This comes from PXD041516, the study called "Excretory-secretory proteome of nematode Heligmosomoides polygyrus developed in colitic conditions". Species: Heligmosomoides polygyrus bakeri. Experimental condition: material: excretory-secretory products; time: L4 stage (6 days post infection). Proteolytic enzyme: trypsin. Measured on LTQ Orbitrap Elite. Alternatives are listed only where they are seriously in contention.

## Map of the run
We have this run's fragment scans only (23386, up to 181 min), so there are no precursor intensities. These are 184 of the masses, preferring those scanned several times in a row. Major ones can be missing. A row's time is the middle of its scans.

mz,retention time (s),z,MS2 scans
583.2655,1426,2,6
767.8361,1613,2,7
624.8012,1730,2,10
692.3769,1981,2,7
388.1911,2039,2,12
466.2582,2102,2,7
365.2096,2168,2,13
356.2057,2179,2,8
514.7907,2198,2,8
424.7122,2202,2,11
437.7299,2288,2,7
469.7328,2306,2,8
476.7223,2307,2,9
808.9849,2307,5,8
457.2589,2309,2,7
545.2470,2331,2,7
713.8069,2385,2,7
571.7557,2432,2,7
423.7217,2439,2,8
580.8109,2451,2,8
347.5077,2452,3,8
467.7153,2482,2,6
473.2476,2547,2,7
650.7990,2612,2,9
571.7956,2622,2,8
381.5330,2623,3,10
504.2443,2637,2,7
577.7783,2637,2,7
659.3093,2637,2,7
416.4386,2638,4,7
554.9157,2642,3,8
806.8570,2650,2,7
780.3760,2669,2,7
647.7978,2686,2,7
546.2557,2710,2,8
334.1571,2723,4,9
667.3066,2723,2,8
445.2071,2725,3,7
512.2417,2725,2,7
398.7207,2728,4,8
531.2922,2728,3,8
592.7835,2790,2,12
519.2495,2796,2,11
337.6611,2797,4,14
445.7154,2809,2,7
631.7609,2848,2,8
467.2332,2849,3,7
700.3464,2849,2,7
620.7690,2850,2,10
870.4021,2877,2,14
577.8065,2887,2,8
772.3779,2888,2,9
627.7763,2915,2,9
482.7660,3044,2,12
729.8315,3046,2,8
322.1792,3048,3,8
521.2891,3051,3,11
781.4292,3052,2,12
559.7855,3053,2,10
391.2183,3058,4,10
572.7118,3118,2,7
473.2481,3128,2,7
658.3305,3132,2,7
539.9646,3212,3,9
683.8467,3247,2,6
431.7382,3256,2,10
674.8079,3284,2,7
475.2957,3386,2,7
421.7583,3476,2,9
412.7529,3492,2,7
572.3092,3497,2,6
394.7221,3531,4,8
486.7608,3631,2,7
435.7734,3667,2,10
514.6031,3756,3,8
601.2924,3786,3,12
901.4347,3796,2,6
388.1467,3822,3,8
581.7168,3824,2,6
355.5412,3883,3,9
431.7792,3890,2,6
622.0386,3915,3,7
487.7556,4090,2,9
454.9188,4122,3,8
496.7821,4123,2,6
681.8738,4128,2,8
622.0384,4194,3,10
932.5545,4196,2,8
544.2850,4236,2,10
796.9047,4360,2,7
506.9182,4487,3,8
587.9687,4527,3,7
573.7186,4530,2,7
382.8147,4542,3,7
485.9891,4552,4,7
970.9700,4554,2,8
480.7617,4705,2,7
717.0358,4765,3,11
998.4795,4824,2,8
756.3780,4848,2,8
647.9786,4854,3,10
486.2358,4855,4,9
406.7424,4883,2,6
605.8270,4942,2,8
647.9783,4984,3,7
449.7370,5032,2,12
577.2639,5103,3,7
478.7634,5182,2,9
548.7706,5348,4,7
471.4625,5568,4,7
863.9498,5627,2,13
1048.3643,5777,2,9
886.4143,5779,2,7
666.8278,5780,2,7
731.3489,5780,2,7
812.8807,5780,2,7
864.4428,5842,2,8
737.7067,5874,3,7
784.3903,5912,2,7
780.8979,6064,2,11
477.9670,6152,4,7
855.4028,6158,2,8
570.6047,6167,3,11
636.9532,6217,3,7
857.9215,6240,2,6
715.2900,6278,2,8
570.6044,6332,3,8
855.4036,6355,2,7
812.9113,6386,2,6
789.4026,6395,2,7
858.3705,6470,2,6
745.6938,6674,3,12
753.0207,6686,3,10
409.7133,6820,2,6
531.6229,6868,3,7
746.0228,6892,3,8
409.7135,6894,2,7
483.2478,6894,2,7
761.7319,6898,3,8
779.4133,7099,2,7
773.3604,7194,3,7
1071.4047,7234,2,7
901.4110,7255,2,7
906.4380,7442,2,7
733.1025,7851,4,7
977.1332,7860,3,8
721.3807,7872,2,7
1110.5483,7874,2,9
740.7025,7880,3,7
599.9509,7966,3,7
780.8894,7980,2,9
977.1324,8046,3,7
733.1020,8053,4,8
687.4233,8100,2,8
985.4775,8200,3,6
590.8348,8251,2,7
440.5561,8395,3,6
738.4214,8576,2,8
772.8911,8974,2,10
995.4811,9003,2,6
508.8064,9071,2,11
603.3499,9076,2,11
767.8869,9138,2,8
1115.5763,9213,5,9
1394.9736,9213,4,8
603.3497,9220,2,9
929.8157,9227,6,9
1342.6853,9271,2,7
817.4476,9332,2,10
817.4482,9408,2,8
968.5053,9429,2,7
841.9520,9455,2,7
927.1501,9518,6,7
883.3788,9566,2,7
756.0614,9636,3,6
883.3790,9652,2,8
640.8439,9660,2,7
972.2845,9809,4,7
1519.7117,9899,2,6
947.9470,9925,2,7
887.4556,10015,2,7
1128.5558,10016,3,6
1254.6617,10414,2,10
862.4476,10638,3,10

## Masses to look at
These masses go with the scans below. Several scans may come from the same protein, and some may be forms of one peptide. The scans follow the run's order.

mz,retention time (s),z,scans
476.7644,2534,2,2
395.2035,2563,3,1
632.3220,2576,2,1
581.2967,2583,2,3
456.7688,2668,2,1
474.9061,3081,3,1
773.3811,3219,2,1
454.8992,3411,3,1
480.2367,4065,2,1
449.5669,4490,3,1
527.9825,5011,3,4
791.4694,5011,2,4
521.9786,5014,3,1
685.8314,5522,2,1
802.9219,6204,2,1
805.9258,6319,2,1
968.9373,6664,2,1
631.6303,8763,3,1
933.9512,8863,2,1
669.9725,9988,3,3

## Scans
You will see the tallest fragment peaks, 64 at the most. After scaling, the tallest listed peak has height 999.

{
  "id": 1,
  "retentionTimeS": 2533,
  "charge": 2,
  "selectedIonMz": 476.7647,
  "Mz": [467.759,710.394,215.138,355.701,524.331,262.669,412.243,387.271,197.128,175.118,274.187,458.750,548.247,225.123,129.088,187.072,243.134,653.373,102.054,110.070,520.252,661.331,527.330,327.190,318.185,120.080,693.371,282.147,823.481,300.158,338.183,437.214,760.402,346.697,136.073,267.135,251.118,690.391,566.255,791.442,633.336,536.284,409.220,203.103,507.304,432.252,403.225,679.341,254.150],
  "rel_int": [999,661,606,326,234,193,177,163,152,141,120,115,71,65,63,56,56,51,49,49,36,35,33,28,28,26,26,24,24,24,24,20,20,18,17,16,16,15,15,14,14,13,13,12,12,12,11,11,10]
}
Leading candidate: EIGEHLVR
Assignment confidence: almost certain
Protein: 4-hydroxyphenylpyruvate dioxygenase (HPBE_LOCUS8849, A0A183FN18)
Labelled peaks: 467.76 precursor-H2O++ | 710.39 y6 | 215.14 a2 | 355.70 y6++ | 524.33 y4 | 262.67 y4++ | 412.24 y7++ | 387.27 y3 | 175.12 y1 | 274.19 y2 | 548.25 b5-H2O | 225.12 b2-H2O | 187.07 int GE | 243.13 b2 | 653.37 y5 | 102.05 a1 | 110.07 immonium H | 661.33 b6-H2O | 327.19 y5++ | 318.19 y5-H2O++ | 693.37 y6-NH3 | 282.15 b3-H2O | 823.48 y7 | 300.16 b3 | 437.21 int IGEH | 760.40 b7-H2O | 346.70 y6-H2O++ | 566.26 b5 | 507.30 y4-NH3 | 679.34 b6

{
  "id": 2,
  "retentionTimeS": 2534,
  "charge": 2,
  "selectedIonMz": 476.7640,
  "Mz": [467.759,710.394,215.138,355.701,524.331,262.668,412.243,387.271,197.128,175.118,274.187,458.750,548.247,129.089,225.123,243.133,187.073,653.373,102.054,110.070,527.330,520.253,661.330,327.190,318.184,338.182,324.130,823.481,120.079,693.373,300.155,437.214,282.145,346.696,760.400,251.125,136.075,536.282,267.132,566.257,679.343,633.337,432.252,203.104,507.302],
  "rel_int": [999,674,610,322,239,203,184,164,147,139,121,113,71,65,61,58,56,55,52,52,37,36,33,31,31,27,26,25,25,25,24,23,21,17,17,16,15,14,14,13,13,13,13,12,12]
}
The same precursor as scan 1 and at about the same time. Recurring here: that scan's y4, y4++, y5, y5++, y6, y6++, y7 and y7++.
Leading candidate: EIGEHLVR
Assignment confidence: almost certain
Protein: 4-hydroxyphenylpyruvate dioxygenase (HPBE_LOCUS8849, A0A183FN18)
Labelled peaks: 467.76 precursor-H2O++ | 710.39 y6 | 215.14 a2 | 355.70 y6++ | 524.33 y4 | 262.67 y4++ | 412.24 y7++ | 387.27 y3 | 175.12 y1 | 274.19 y2 | 548.25 b5-H2O | 225.12 b2-H2O | 243.13 b2 | 187.07 int GE | 653.37 y5 | 102.05 a1 | 110.07 immonium H | 661.33 b6-H2O | 327.19 y5++ | 318.18 y5-H2O++ | 324.13 int GEH | 823.48 y7 | 693.37 y6-NH3 | 300.16 b3 | 437.21 int IGEH | 282.15 b3-H2O | 346.70 y6-H2O++ | 760.40 b7-H2O | 566.26 b5 | 679.34 b6 | 507.30 y4-NH3

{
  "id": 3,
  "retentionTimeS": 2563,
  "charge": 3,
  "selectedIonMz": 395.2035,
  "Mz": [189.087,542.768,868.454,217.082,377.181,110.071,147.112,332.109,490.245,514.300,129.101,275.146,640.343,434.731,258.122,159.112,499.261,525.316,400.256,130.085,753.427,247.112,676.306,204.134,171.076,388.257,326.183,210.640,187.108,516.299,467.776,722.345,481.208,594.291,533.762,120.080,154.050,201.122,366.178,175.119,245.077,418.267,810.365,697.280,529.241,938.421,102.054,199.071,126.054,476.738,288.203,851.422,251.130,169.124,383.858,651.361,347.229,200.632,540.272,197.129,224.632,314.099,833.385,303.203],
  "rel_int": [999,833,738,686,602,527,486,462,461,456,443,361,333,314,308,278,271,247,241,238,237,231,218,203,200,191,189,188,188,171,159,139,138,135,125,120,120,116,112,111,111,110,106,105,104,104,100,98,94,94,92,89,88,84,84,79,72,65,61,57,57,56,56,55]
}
Leading candidate: VSEDLDHLQK
Assignment confidence: almost certain
Protein: 4-hydroxyphenylpyruvate dioxygenase (HPBE_LOCUS8849, A0A183FN18)
Labelled peaks: 542.77 y9++ | 868.45 y7 | 110.07 immonium H | 147.11 y1 | 332.11 int SED | 490.25 y8-H2O++ | 129.10 y1-H2O | 640.34 y5 | 434.73 y7++ | 159.11 a2 | 525.32 y4 | 130.09 y1-NH3 | 753.43 y6 | 388.26 y3 | 187.11 b2 | 481.21 int DLDH | 533.76 y9-H2O++ | 366.18 int LDH | 102.05 immonium E | 851.42 y7-NH3 | 314.10 int SED-H2O

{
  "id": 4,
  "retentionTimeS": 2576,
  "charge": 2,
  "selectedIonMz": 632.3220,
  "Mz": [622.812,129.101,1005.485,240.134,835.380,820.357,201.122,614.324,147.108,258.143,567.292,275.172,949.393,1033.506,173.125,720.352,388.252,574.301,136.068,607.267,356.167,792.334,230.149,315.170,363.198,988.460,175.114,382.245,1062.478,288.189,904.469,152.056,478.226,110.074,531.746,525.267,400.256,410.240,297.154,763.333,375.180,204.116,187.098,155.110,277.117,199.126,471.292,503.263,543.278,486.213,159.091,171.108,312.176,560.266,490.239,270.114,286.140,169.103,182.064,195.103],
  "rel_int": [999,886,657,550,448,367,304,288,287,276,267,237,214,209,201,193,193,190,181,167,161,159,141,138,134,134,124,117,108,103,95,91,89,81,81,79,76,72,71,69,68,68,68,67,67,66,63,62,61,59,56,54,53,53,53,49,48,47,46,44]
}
Leading candidate: EKGIDLEDTSR picked at isotope +1
Assignment confidence: highly likely
Protein: DNA-directed RNA polymerase (HPBE_LOCUS15579, A0A183G2N6)
Labelled peaks: 622.81 precursor-H2O++ | 1005.49 y9 | 240.13 b2-H2O | 835.38 y7 | 258.14 b2 | 567.29 y10++ | 720.35 y6 | 607.27 y5 | 230.15 a2 | 315.17 b3 | 363.20 y3 | 988.46 y9-NH3 | 478.23 y4 | 525.27 b5-H2O | 410.24 b4-H2O | 297.15 b3-H2O | 543.28 b5 | 286.14 int GID

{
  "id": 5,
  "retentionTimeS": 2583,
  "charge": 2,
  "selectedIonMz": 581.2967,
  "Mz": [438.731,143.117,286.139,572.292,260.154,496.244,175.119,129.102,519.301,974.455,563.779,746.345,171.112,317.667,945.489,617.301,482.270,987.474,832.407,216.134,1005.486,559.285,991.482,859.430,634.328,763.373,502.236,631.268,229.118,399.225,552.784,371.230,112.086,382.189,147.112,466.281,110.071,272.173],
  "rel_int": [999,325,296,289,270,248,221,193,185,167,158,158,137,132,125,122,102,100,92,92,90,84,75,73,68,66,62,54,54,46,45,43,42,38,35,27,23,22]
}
Leading candidate: GIDLEDTSRR
Assignment confidence: almost certain
Protein: DNA-directed RNA polymerase (HPBE_LOCUS15579, A0A183G2N6)
Labelled peaks: 438.73 y7++ | 143.12 a2 | 286.14 b3 | 572.29 precursor-H2O++ | 496.24 y8++ | 175.12 y1 | 519.30 y4 | 974.46 y8-NH3 | 746.35 y6-NH3 | 171.11 b2 | 317.67 y5++ | 617.30 y5-NH3 | 987.47 b9 | 991.48 y8 | 859.43 y7-NH3 | 634.33 y5 | 763.37 y6 | 229.12 int ID | 399.23 b4 | 552.78 y9++ | 371.23 a4 | 112.09 immonium R-NH3 | 382.19 y6++

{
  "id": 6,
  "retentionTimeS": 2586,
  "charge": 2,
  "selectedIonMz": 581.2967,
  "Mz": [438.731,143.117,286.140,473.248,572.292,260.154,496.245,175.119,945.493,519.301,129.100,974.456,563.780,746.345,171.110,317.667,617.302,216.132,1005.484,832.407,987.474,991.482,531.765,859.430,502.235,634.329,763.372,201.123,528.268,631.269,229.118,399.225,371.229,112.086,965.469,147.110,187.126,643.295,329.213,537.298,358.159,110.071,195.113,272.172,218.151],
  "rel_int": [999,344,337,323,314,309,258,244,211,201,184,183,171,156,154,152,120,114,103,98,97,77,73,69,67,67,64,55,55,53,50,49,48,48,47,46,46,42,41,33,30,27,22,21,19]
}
Same precursor as scan 5 and at about the same time. Shared peaks include scan 5's y1, y4, y5, y5++, y6, y7++, y8 and y8++.
Leading candidate: GIDLEDTSRR
Assignment confidence: almost certain
Protein: DNA-directed RNA polymerase (HPBE_LOCUS15579, A0A183G2N6)
Labelled peaks: 438.73 y7++ | 143.12 a2 | 286.14 b3 | 572.29 precursor-H2O++ | 496.25 y8++ | 175.12 y1 | 519.30 y4 | 974.46 y8-NH3 | 746.35 y6-NH3 | 171.11 b2 | 317.67 y5++ | 617.30 y5-NH3 | 987.47 b9 | 991.48 y8 | 859.43 y7-NH3 | 634.33 y5 | 763.37 y6 | 201.12 int ID-CO | 528.27 b5 | 229.12 int ID | 399.23 b4 | 371.23 a4 | 112.09 immonium R-NH3 | 643.30 b6 | 358.16 int DLE

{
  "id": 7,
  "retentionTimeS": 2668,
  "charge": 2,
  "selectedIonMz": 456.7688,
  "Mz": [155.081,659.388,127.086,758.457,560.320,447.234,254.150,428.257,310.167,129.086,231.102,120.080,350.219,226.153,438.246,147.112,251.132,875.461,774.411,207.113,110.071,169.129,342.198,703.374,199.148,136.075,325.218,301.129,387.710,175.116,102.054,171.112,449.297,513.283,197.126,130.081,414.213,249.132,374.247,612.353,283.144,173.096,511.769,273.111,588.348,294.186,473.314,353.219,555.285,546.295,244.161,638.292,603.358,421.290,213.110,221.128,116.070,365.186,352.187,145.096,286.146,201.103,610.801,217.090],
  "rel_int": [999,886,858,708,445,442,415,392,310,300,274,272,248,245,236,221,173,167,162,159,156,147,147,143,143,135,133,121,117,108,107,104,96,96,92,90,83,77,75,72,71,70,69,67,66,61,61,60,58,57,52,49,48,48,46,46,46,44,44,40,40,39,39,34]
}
Leading candidate: GPVVLHYK
Assignment confidence: almost certain
Protein: Apple domain-containing protein (HPBE_LOCUS4672, A0A183FE94)
Labelled peaks: 155.08 b2 | 659.39 y5 | 127.09 a2 | 758.46 y6 | 560.32 y4 | 447.23 y3 | 254.15 b3 | 428.26 y7++ | 350.22 int VLH | 226.15 a3 | 147.11 y1 | 110.07 immonium H | 136.08 immonium Y | 301.13 int HY | 513.28 int VLHY | 197.13 int PV | 414.21 int LHY | 353.22 b4 | 603.36 b6

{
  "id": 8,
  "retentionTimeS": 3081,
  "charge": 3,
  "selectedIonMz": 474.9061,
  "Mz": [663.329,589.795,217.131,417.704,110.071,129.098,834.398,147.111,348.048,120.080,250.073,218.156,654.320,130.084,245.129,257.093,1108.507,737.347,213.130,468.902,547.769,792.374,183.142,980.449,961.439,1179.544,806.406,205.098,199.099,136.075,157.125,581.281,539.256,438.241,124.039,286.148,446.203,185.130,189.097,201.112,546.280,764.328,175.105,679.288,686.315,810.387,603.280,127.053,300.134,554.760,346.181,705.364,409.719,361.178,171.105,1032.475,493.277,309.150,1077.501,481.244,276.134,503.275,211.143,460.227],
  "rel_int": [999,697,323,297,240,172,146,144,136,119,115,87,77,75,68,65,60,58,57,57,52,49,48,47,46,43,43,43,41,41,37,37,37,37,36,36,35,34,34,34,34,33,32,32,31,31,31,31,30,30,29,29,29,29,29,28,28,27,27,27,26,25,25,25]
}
Leading candidate: PFSERPSEFQAK
Assignment confidence: almost certain
Protein: Apple domain-containing protein (HPBE_LOCUS4672, A0A183FE94)
Labelled peaks: 663.33 y11++ | 589.80 y10++ | 217.13 a2 | 147.11 y1 | 120.08 immonium F | 654.32 y11-H2O++ | 130.08 y1-NH3 | 245.13 b2 | 468.90 precursor-H2O+++ | 806.41 y7 | 581.28 y10-NH3++ | 539.26 b9++ | 546.28 y9++ | 603.28 b10++ | 493.28 y4 | 1077.50 b9 | 276.13 int FQ

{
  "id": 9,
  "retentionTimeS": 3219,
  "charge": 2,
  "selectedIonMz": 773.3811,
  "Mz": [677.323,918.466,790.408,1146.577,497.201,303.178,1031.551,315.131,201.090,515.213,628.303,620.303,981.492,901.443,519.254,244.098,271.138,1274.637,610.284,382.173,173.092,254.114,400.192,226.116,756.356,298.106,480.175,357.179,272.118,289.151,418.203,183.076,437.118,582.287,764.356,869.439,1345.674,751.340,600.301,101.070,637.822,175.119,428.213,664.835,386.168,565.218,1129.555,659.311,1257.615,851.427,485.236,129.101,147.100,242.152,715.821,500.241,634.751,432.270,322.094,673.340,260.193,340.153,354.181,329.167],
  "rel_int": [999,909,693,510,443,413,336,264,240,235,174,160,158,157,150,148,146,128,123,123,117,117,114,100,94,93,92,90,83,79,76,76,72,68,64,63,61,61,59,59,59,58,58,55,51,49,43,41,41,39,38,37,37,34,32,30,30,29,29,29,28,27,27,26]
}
Leading candidate: EAAQDIQLGTTDQR
Assignment confidence: almost certain
Protein: DNA-directed RNA polymerase (HPBE_LOCUS15579, A0A183G2N6)
Labelled peaks: 677.32 y6 | 918.47 y8 | 790.41 y7 | 1146.58 y10 | 497.20 b5-H2O | 303.18 y2 | 1031.55 y9 | 315.13 int AQD | 201.09 b2 | 515.21 b5 | 620.30 y5 | 901.44 y8-NH3 | 519.25 y4 | 1274.64 y11 | 610.28 b6-H2O | 382.17 b4-H2O | 173.09 a2 | 254.11 b3-H2O | 400.19 y3-H2O | 756.36 b7 | 357.18 int QDI | 418.20 y3 | 183.08 b2-H2O | 869.44 b8 | 1345.67 y12 | 101.07 immonium Q | 637.82 y11++ | 175.12 y1 | 428.21 int AQDI | 386.17 int AAQD | 1129.56 y10-NH3 | 659.31 y6-H2O | 1257.62 y11-NH3 | 851.43 b8-H2O | 485.24 int QDIQ | 242.15 int IQ | 673.34 y12++

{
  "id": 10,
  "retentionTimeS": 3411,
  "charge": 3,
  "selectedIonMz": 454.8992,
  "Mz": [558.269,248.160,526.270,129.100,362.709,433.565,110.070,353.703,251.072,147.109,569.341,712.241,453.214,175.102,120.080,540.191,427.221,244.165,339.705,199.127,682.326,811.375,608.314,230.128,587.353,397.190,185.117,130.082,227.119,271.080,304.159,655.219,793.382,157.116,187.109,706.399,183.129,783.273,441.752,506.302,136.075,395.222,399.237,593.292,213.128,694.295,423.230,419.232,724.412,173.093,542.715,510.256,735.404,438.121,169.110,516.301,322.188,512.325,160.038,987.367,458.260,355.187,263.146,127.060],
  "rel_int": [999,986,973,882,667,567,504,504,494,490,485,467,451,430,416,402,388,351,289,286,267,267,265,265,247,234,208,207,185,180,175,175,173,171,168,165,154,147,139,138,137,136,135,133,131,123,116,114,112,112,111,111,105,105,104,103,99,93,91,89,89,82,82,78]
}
Leading candidate: RELLGHM(+15.99)FDTK
Assignment confidence: almost certain
Protein: DNA-directed RNA polymerase (HPBE_LOCUS15579, A0A183G2N6)
Labelled peaks: 558.27 b9++ | 248.16 y2 | 433.57 precursor-CH4SO+++ | 110.07 immonium H | 353.70 b6++ | 569.34 b5 | 120.08 immonium F | 427.22 b7++ | 706.40 b6 | 399.24 b3 | 593.29 y5-CH4SO | 173.09 y3-H2O++ | 510.26 y4 | 512.33 b4

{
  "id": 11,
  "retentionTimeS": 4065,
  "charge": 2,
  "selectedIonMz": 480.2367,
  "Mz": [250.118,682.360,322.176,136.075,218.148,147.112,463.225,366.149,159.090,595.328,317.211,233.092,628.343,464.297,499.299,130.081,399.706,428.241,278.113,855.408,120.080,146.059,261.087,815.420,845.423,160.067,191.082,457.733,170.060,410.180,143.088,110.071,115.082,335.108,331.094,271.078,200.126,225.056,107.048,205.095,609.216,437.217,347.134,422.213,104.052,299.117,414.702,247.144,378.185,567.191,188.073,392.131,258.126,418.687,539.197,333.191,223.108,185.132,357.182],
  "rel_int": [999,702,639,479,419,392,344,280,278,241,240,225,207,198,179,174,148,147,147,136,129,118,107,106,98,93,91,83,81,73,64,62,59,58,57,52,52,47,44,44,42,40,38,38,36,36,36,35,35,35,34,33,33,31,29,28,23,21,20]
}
Leading candidate: NYSMFVAK
Assignment confidence: highly likely
Protein: DNA-directed RNA polymerase (HPBE_LOCUS15579, A0A183G2N6)
Labelled peaks: 250.12 a2 | 682.36 y6 | 136.08 immonium Y | 218.15 y2 | 147.11 y1 | 366.15 int SMF | 595.33 y5 | 278.11 b2 | 120.08 immonium F | 261.09 b2-NH3 | 845.42 y7 | 347.13 b3-H2O | 104.05 immonium M | 414.70 y7-NH3++ | 247.14 int FV | 378.19 int MFV

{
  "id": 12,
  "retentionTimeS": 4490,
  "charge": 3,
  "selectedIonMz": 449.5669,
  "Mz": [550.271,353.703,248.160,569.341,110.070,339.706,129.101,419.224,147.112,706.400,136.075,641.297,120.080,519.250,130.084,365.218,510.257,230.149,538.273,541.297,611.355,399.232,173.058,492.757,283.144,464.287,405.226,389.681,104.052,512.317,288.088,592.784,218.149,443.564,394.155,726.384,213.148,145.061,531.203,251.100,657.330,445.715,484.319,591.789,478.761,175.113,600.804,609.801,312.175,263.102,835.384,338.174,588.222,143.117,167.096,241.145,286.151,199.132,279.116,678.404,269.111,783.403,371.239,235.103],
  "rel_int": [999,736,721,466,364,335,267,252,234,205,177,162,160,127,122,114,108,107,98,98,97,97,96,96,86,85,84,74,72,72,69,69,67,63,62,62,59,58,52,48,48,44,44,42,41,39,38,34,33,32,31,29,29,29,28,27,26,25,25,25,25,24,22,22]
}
Against scan 10, the neutral mass is about 16.00 Da lighter. Recurring here: scan 10's b3, b4, b5, b6, b6++, y2 and y4. Shifted by that mass, divided by the ion's charge: that scan's b7++ to 419.22, b9++ to 550.27.
Leading candidate: RELLGHMFDTK
Assignment confidence: almost certain
Protein: DNA-directed RNA polymerase (HPBE_LOCUS15579, A0A183G2N6)
Labelled peaks: 550.27 b9++ | 353.70 b6++ | 248.16 y2 | 569.34 b5 | 110.07 immonium H | 129.10 y1-H2O | 419.22 b7++ | 147.11 y1 | 706.40 b6 | 641.30 y5 | 120.08 immonium F | 130.08 y1-NH3 | 510.26 y4 | 230.15 y2-H2O | 399.23 b3 | 492.76 b8++ | 389.68 y6++ | 104.05 immonium M | 512.32 b4 | 443.56 precursor-H2O+++ | 531.20 int HMFD | 591.79 b10-H2O++ | 263.10 int FD | 835.38 y7 | 286.15 b2 | 279.12 int MF | 678.40 a6 | 371.24 a3

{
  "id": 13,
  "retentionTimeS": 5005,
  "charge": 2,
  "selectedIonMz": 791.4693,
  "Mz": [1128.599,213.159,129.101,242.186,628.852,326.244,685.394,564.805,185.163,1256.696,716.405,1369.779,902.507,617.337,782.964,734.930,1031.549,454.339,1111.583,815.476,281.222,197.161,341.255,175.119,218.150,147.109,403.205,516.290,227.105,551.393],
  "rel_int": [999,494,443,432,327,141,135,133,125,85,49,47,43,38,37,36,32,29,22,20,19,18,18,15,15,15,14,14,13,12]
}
Leading candidate: IVIKPESVVTLNNR
Assignment confidence: almost certain
Protein: DNA-directed RNA polymerase (HPBE_LOCUS15579, A0A183G2N6)
Labelled peaks: 1128.60 y10 | 213.16 b2 | 242.19 int IK | 628.85 y11++ | 326.24 b3 | 685.39 y12++ | 564.81 y10++ | 185.16 a2 | 1256.70 y11 | 716.41 y6 | 1369.78 y12 | 902.51 y8 | 617.34 y5 | 782.96 precursor-NH3++ | 734.93 y13++ | 1031.55 y9 | 454.34 b4 | 1111.58 y10-NH3 | 815.48 y7 | 341.26 int VIK | 175.12 y1 | 403.21 y3 | 516.29 y4 | 551.39 b5

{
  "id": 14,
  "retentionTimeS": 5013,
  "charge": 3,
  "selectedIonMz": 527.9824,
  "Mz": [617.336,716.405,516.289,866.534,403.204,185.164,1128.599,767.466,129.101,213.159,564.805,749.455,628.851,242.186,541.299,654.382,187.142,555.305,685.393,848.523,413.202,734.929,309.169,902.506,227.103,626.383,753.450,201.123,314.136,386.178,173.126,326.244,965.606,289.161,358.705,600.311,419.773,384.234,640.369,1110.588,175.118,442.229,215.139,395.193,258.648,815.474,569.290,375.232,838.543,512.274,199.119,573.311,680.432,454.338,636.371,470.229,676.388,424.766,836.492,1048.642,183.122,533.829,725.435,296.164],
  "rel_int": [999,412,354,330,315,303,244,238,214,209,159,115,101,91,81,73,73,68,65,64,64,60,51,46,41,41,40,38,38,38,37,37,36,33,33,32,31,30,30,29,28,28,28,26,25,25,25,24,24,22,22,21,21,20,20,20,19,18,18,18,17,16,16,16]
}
The same neutral mass as scan 13, in a different charge state and at about the same time. The peaks in common include scan 13's y6, y7, y8, y10, y10++, y11++, y12++ and y13++.
Leading candidate: IVIKPESVVTLNNR
Assignment confidence: almost certain
Protein: DNA-directed RNA polymerase (HPBE_LOCUS15579, A0A183G2N6)
Labelled peaks: 617.34 y5 | 716.41 y6 | 516.29 y4 | 866.53 b8 | 403.20 y3 | 185.16 a2 | 1128.60 y10 | 767.47 b7 | 213.16 b2 | 564.81 y10++ | 749.46 b7-H2O | 628.85 y11++ | 242.19 int IK | 187.14 int TL-CO | 685.39 y12++ | 848.52 b8-H2O | 413.20 int PESV | 734.93 y13++ | 309.17 y5++ | 902.51 y8 | 227.10 int PE | 201.12 int VT | 314.14 int PES | 386.18 y3-NH3 | 326.24 b3 | 965.61 b9 | 289.16 y2 | 358.71 y6++ | 600.31 y5-NH3 | 384.23 b7++ | 1110.59 y10-H2O | 175.12 y1 | 442.23 int KPES | 215.14 int TL | 258.65 y4++ | 815.47 y7 | 375.23 b7-H2O++ | 838.54 a8 | 512.27 int PESVV | 680.43 b6 | 454.34 b4 | 676.39 y12-H2O++ | 424.77 b8-H2O++ | 1048.64 b10-H2O | 533.83 b10++

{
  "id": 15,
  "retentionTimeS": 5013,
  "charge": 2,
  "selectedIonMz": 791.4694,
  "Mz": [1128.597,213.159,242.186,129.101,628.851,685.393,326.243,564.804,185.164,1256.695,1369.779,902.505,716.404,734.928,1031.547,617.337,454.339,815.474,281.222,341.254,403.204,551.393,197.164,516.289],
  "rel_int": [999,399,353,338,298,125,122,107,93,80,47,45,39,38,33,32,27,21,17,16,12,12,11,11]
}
Same precursor as scan 13 and at about the same time. Shared peaks include scan 13's y9, y10, y10++, y11, y11++, y12, y12++ and y13++.
Leading candidate: IVIKPESVVTLNNR
Assignment confidence: almost certain
Protein: DNA-directed RNA polymerase (HPBE_LOCUS15579, A0A183G2N6)
Labelled peaks: 1128.60 y10 | 213.16 b2 | 242.19 int IK | 628.85 y11++ | 685.39 y12++ | 326.24 b3 | 564.80 y10++ | 185.16 a2 | 1256.70 y11 | 1369.78 y12 | 902.51 y8 | 716.40 y6 | 734.93 y13++ | 1031.55 y9 | 617.34 y5 | 454.34 b4 | 815.47 y7 | 341.25 int VIK | 403.20 y3 | 551.39 b5 | 516.29 y4

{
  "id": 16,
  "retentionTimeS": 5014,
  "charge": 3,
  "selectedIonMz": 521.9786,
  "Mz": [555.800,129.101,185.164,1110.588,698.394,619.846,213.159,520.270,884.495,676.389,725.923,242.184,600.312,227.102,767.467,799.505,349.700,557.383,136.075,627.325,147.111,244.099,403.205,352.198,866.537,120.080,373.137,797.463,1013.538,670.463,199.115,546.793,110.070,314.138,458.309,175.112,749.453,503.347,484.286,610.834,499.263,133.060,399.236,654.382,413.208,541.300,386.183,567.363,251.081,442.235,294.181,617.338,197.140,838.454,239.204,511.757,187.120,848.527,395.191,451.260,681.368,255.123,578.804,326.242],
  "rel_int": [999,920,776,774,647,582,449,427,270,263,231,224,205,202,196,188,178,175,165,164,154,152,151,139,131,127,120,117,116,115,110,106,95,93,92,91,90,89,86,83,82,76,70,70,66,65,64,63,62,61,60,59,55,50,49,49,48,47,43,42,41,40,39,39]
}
Leading candidate: IVIKPESVVT(-18.01)LNNR
Assignment confidence: less likely
Protein: DNA-directed RNA polymerase (HPBE_LOCUS15579, A0A183G2N6), if the peptide is right
Labelled peaks: 555.80 y10++ | 185.16 a2 | 1110.59 y10 | 698.39 y6 | 619.85 y11++ | 213.16 b2 | 884.50 y8 | 676.39 y12++ | 725.92 y13++ | 227.10 int PE | 767.47 b7 | 349.70 y6++ | 403.21 y3 | 866.54 b8 | 797.46 y7 | 1013.54 y9 | 546.79 y10-H2O++ | 749.45 b7-H2O | 484.29 y13+++ | 499.26 y4-NH3 | 399.24 y7++ | 386.18 y3-NH3 | 848.53 b8-H2O | 451.26 y12+++ | 681.37 y6-NH3 | 326.24 b3

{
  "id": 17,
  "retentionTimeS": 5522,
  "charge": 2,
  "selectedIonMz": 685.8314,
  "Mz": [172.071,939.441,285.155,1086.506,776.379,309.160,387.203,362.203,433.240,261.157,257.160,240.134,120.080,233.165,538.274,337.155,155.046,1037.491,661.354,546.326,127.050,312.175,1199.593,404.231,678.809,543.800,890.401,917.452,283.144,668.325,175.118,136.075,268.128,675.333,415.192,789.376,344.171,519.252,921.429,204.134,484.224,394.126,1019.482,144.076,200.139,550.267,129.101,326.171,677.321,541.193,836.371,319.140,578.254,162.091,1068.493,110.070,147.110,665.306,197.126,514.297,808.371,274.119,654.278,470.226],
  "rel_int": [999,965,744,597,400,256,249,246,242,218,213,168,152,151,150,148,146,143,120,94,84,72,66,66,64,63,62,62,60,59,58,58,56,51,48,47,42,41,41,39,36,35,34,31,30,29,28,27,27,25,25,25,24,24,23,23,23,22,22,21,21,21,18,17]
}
Leading candidate: GNLFYDDIATGGK
Assignment confidence: almost certain
Protein: 4-hydroxyphenylpyruvate dioxygenase (HPBE_LOCUS8849, A0A183FN18)
Labelled peaks: 172.07 b2 | 939.44 y9 | 285.16 b3 | 1086.51 y10 | 776.38 y8 | 362.20 y4 | 433.24 y5 | 261.16 y3 | 257.16 a3 | 120.08 immonium F | 155.05 b2-NH3 | 661.35 y7 | 546.33 y6 | 1199.59 y11 | 136.08 immonium Y | 268.13 b3-NH3 | 415.19 b4-NH3 | 921.43 y9-H2O | 204.13 y2 | 394.13 int YDD | 144.08 a2 | 129.10 y1-H2O | 677.32 precursor-NH3++ | 541.19 int FYDD | 578.25 b5-NH3 | 1068.49 y10-H2O | 147.11 y1 | 470.23 y9++

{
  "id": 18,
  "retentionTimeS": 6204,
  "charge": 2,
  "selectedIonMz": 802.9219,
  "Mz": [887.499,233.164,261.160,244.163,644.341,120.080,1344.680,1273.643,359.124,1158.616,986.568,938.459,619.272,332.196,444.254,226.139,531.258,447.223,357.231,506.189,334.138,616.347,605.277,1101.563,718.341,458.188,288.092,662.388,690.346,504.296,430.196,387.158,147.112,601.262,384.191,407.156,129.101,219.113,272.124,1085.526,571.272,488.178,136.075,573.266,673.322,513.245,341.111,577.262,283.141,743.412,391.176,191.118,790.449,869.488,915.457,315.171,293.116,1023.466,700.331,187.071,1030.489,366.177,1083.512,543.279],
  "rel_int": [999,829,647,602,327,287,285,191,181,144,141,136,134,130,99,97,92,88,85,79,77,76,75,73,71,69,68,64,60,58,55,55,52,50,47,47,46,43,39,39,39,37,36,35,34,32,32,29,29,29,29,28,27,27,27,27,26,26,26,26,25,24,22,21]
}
Leading candidate: LFADGDVPQGTFIPK
Assignment confidence: almost certain
Protein: Kunitz/Bovine pancreatic trypsin inhibitor domain protein (HPBE_LOCUS10455, A0A3P7YCN1)
Labelled peaks: 887.50 y8 | 233.16 a2 | 261.16 b2 | 244.16 y2 | 644.34 int PQGTFI | 120.08 immonium F | 1344.68 y13 | 1273.64 y12 | 1158.62 y11 | 986.57 y9 | 619.27 b6 | 332.20 b3 | 444.25 y8++ | 531.26 int PQGTF | 447.22 b4 | 334.14 int FAD | 718.34 b7 | 662.39 y6 | 690.35 a7 | 147.11 y1 | 601.26 b6-H2O | 384.19 int PQGT | 129.10 y1-H2O | 219.11 int FA | 272.12 int GDV | 283.14 int PQG | 191.12 int FA-CO | 790.45 y7 | 869.49 y8-H2O | 700.33 b7-H2O | 187.07 int AD | 1083.51 b11-H2O

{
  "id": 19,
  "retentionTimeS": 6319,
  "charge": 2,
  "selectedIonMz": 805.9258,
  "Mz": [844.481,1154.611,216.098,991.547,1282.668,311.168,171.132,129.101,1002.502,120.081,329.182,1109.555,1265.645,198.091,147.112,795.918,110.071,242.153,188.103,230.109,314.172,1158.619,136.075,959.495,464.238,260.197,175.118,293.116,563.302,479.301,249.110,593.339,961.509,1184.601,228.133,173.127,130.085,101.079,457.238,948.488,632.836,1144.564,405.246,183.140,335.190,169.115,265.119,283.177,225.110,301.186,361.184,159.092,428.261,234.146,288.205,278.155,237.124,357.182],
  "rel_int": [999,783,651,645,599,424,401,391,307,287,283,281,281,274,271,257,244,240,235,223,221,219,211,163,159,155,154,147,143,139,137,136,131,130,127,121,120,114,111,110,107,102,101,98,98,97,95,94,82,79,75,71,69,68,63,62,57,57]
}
Leading candidate: NTIQYFPAIVETSK
Assignment confidence: almost certain
Protein: Isochorismatase domain-containing protein 1 (HPBE_LOCUS24961, A0A183GQJ2)
Labelled peaks: 844.48 y8 | 1154.61 y10 | 216.10 b2 | 991.55 y9 | 1282.67 y11 | 311.17 b3-H2O | 129.10 y1-H2O | 120.08 immonium F | 329.18 b3 | 1265.65 y11-NH3 | 198.09 b2-H2O | 147.11 y1 | 188.10 a2 | 136.08 immonium Y | 464.24 y4 | 563.30 y5 | 130.09 y1-NH3 | 457.24 b4 | 632.84 y11-H2O++ | 335.19 y3 | 301.19 a3 | 234.15 y2

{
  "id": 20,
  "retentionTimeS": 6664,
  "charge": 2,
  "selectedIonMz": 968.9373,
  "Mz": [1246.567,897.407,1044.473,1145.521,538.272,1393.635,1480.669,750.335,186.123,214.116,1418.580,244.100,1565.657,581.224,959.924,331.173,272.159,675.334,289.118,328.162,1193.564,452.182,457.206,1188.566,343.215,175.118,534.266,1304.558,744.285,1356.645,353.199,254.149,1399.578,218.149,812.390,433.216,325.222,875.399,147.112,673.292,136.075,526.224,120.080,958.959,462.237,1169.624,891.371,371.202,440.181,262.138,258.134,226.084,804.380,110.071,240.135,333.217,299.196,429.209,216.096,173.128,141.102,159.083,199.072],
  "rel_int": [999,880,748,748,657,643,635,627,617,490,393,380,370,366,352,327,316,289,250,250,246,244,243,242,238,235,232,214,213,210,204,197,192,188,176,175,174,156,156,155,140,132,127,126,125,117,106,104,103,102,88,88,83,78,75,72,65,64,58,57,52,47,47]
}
Leading candidate: NVNESFTTFFSETGNSR
Assignment confidence: almost certain
Protein: Tubulin alpha chain (HPBE_LOCUS26153, A0A183GTY4)
Labelled peaks: 1246.57 y11 | 897.41 y8 | 1044.47 y9 | 1145.52 y10 | 1393.64 y12 | 1480.67 y13 | 750.34 y7 | 186.12 a2 | 214.12 b2 | 959.92 precursor-H2O++ | 328.16 b3 | 457.21 b4 | 175.12 y1 | 534.27 y5 | 433.22 y4 | 875.40 b8-H2O | 673.29 b6-H2O | 526.22 b5-H2O | 120.08 immonium F | 440.18 b4-NH3 | 429.21 a4

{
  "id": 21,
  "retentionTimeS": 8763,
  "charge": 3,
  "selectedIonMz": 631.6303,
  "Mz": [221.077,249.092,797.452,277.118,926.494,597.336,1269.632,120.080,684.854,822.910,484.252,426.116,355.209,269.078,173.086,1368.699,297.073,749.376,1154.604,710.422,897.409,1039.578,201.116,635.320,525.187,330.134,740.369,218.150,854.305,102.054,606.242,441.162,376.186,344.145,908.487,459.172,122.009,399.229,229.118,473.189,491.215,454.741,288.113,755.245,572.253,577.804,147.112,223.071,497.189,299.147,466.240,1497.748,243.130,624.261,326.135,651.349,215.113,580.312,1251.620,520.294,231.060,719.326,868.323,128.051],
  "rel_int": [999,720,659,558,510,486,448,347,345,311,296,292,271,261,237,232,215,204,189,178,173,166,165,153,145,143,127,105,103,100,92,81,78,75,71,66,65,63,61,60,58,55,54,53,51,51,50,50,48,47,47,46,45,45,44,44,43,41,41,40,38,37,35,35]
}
Leading candidate: VC(+45.99)FEVDDLESIIEHAK
Assignment confidence: almost certain
Protein: 4-hydroxyphenylpyruvate dioxygenase (HPBE_LOCUS8849, A0A183FN18)
Labelled peaks: 221.08 a2 | 797.45 y7 | 277.12 int FE | 926.49 y8 | 597.34 y5 | 1269.63 y11 | 120.08 immonium F | 684.85 y12++ | 822.91 y14++ | 484.25 y4 | 426.12 int C(+45.99)FE | 355.21 y3 | 269.08 int C(+45.99)F-CO | 1368.70 y12 | 297.07 int C(+45.99)F | 749.38 y13++ | 1154.60 y10 | 710.42 y6 | 897.41 y15++ | 1039.58 y9 | 635.32 y11++ | 525.19 b4 | 740.37 y13-H2O++ | 218.15 y2 | 854.31 b7 | 102.05 immonium E | 606.24 b5-H2O | 376.19 int FEV | 344.15 int EVD | 908.49 y8-H2O | 459.17 int EVDD | 399.23 y7++ | 229.12 int EV | 473.19 int DDLE | 491.22 int FEVD | 454.74 y8-H2O++ | 577.80 y10++ | 147.11 y1 | 497.19 a4 | 466.24 y4-H2O | 1497.75 y13 | 326.14 int EVD-H2O | 580.31 y5-NH3 | 1251.62 y11-H2O | 520.29 y9++ | 231.06 b2-H2O

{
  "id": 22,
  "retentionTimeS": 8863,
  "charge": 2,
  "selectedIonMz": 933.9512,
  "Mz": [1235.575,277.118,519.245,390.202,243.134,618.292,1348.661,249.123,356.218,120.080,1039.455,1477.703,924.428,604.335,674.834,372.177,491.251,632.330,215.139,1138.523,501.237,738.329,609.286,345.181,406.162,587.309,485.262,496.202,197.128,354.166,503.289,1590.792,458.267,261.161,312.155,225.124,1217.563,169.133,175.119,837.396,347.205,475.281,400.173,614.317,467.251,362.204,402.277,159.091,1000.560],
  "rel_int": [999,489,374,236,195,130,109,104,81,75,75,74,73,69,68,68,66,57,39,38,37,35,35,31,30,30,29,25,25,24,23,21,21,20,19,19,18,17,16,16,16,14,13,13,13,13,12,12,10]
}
Leading candidate: FEIELPVDSVELC(+45.99)ATR
Assignment confidence: almost certain
Protein: Apple domain-containing protein (HPBE_LOCUS4672, A0A183FE94)
Labelled peaks: 1235.58 y11 | 277.12 b2 | 519.25 b4 | 390.20 b3 | 243.13 int EI | 618.29 y11++ | 1348.66 y12 | 249.12 a2 | 356.22 int IEL | 120.08 immonium F | 1039.46 y9 | 1477.70 y13 | 924.43 y8 | 604.34 a5 | 674.83 y12++ | 372.18 int EIE | 491.25 a4 | 632.33 b5 | 215.14 int EI-CO | 1138.52 y10 | 501.24 b4-H2O | 738.33 y6 | 609.29 y5 | 485.26 int EIEL | 496.20 y4 | 197.13 int PV | 354.17 int EIE-H2O | 1590.79 y14 | 312.16 int PVD | 225.12 int EI-H2O | 1217.56 y11-H2O | 169.13 int PV-CO | 175.12 y1 | 837.40 y7 | 347.21 y3 | 614.32 b5-H2O | 362.20 a3

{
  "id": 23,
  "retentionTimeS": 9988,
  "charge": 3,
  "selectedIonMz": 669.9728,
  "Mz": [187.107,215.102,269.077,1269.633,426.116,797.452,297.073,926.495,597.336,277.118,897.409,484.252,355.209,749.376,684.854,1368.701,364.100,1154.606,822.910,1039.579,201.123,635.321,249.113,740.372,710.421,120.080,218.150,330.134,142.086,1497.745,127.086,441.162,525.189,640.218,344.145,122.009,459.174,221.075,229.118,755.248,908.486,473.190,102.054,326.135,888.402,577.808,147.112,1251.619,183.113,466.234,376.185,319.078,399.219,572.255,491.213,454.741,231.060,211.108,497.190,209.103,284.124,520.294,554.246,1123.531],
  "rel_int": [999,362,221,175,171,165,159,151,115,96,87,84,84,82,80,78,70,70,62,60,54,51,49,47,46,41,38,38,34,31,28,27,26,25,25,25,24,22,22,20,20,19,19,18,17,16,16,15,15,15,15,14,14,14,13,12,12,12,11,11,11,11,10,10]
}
Compared with scan 21, this peptide measures about 115.03 Da heavier. Recurring here: that scan's y11, y11++, y12, y12++, y13, y13++, y14++ and y15++. Shifted by that mass: scan 21's b4 to 640.22 (b5 here).
Leading candidate: DVC(+45.99)FEVDDLESIIEHAK
Assignment confidence: almost certain
Protein: 4-hydroxyphenylpyruvate dioxygenase (HPBE_LOCUS8849, A0A183FN18)
Labelled peaks: 187.11 a2 | 215.10 b2 | 269.08 int C(+45.99)F-CO | 1269.63 y11 | 426.12 int C(+45.99)FE | 797.45 y7 | 297.07 int C(+45.99)F | 926.50 y8 | 597.34 y5 | 277.12 int FE | 897.41 y15++ | 484.25 y4 | 355.21 y3 | 749.38 y13++ | 684.85 y12++ | 1368.70 y12 | 364.10 b3 | 1154.61 y10 | 822.91 y14++ | 1039.58 y9 | 201.12 y2-NH3 | 635.32 y11++ | 740.37 y13-H2O++ | 710.42 y6 | 120.08 immonium F | 218.15 y2 | 1497.75 y13 | 640.22 b5 | 344.15 int EVD | 459.17 int EVDD | 229.12 int EV | 908.49 y8-H2O | 473.19 int DDLE | 102.05 immonium E | 326.14 int EVD-H2O | 888.40 y15-H2O++ | 577.81 y10++ | 147.11 y1 | 1251.62 y11-H2O | 376.19 int FEV | 491.21 int FEVD | 231.06 int DD | 211.11 int EV-H2O | 209.10 int HA | 520.29 y9++

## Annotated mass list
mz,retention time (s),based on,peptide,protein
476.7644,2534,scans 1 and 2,EIGEHLVR,4-hydroxyphenylpyruvate dioxygenase (A0A183FN18)
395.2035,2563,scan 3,VSEDLDHLQK,4-hydroxyphenylpyruvate dioxygenase (A0A183FN18)
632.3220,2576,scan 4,EKGIDLEDTSR picked at isotope +1,DNA-directed RNA polymerase (A0A183G2N6)
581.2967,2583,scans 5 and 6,GIDLEDTSRR,DNA-directed RNA polymerase (A0A183G2N6)
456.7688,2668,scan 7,GPVVLHYK,Apple domain-containing protein (A0A183FE94)
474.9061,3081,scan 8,PFSERPSEFQAK,Apple domain-containing protein (A0A183FE94)
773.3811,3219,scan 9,EAAQDIQLGTTDQR,DNA-directed RNA polymerase (A0A183G2N6)
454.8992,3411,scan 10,RELLGHM(+15.99)FDTK,DNA-directed RNA polymerase (A0A183G2N6)
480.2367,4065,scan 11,NYSMFVAK,DNA-directed RNA polymerase (A0A183G2N6)
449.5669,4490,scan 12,RELLGHMFDTK,DNA-directed RNA polymerase (A0A183G2N6)
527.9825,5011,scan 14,IVIKPESVVTLNNR,DNA-directed RNA polymerase (A0A183G2N6)
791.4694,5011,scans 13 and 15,IVIKPESVVTLNNR,DNA-directed RNA polymerase (A0A183G2N6)
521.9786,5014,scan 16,IVIKPESVVT(-18.01)LNNR (only a guess),"DNA-directed RNA polymerase (A0A183G2N6), if the peptide is right"
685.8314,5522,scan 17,GNLFYDDIATGGK,4-hydroxyphenylpyruvate dioxygenase (A0A183FN18)
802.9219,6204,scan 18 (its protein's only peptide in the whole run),LFADGDVPQGTFIPK,Kunitz/Bovine pancreatic trypsin inhibitor domain protein (A0A3P7YCN1) (rests on one peptide)
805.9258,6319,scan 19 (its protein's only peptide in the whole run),NTIQYFPAIVETSK,Isochorismatase domain-containing protein 1 (A0A183GQJ2) (rests on one peptide)
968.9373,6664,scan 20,NVNESFTTFFSETGNSR,Tubulin alpha chain (A0A183GTY4)
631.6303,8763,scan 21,VC(+45.99)FEVDDLESIIEHAK,4-hydroxyphenylpyruvate dioxygenase (A0A183FN18)
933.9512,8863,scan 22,FEIELPVDSVELC(+45.99)ATR,Apple domain-containing protein (A0A183FE94)
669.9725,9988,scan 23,DVC(+45.99)FEVDDLESIIEHAK,4-hydroxyphenylpyruvate dioxygenase (A0A183FN18)

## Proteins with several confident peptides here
- Scans 1, 2, 3, 17, 21 and 23: 5 peptides of 4-hydroxyphenylpyruvate dioxygenase (HPBE_LOCUS8849, A0A183FN18). These scans cover residues 73-80, 87-103, 295-304 and 364-376 of its 378 residues.
- Scans 4, 5, 6, 9, 10, 11, 12, 13, 14 and 15: 6 peptides of DNA-directed RNA polymerase (HPBE_LOCUS15579, A0A183G2N6). These scans cover residues 51-108 of its 147 residues. Scan 16 may belong here too.
- Scans 7, 8 and 22: 3 peptides of Apple domain-containing protein (HPBE_LOCUS4672, A0A183FE94). These scans cover residues 645-652 and 924-951 of its 4002 residues.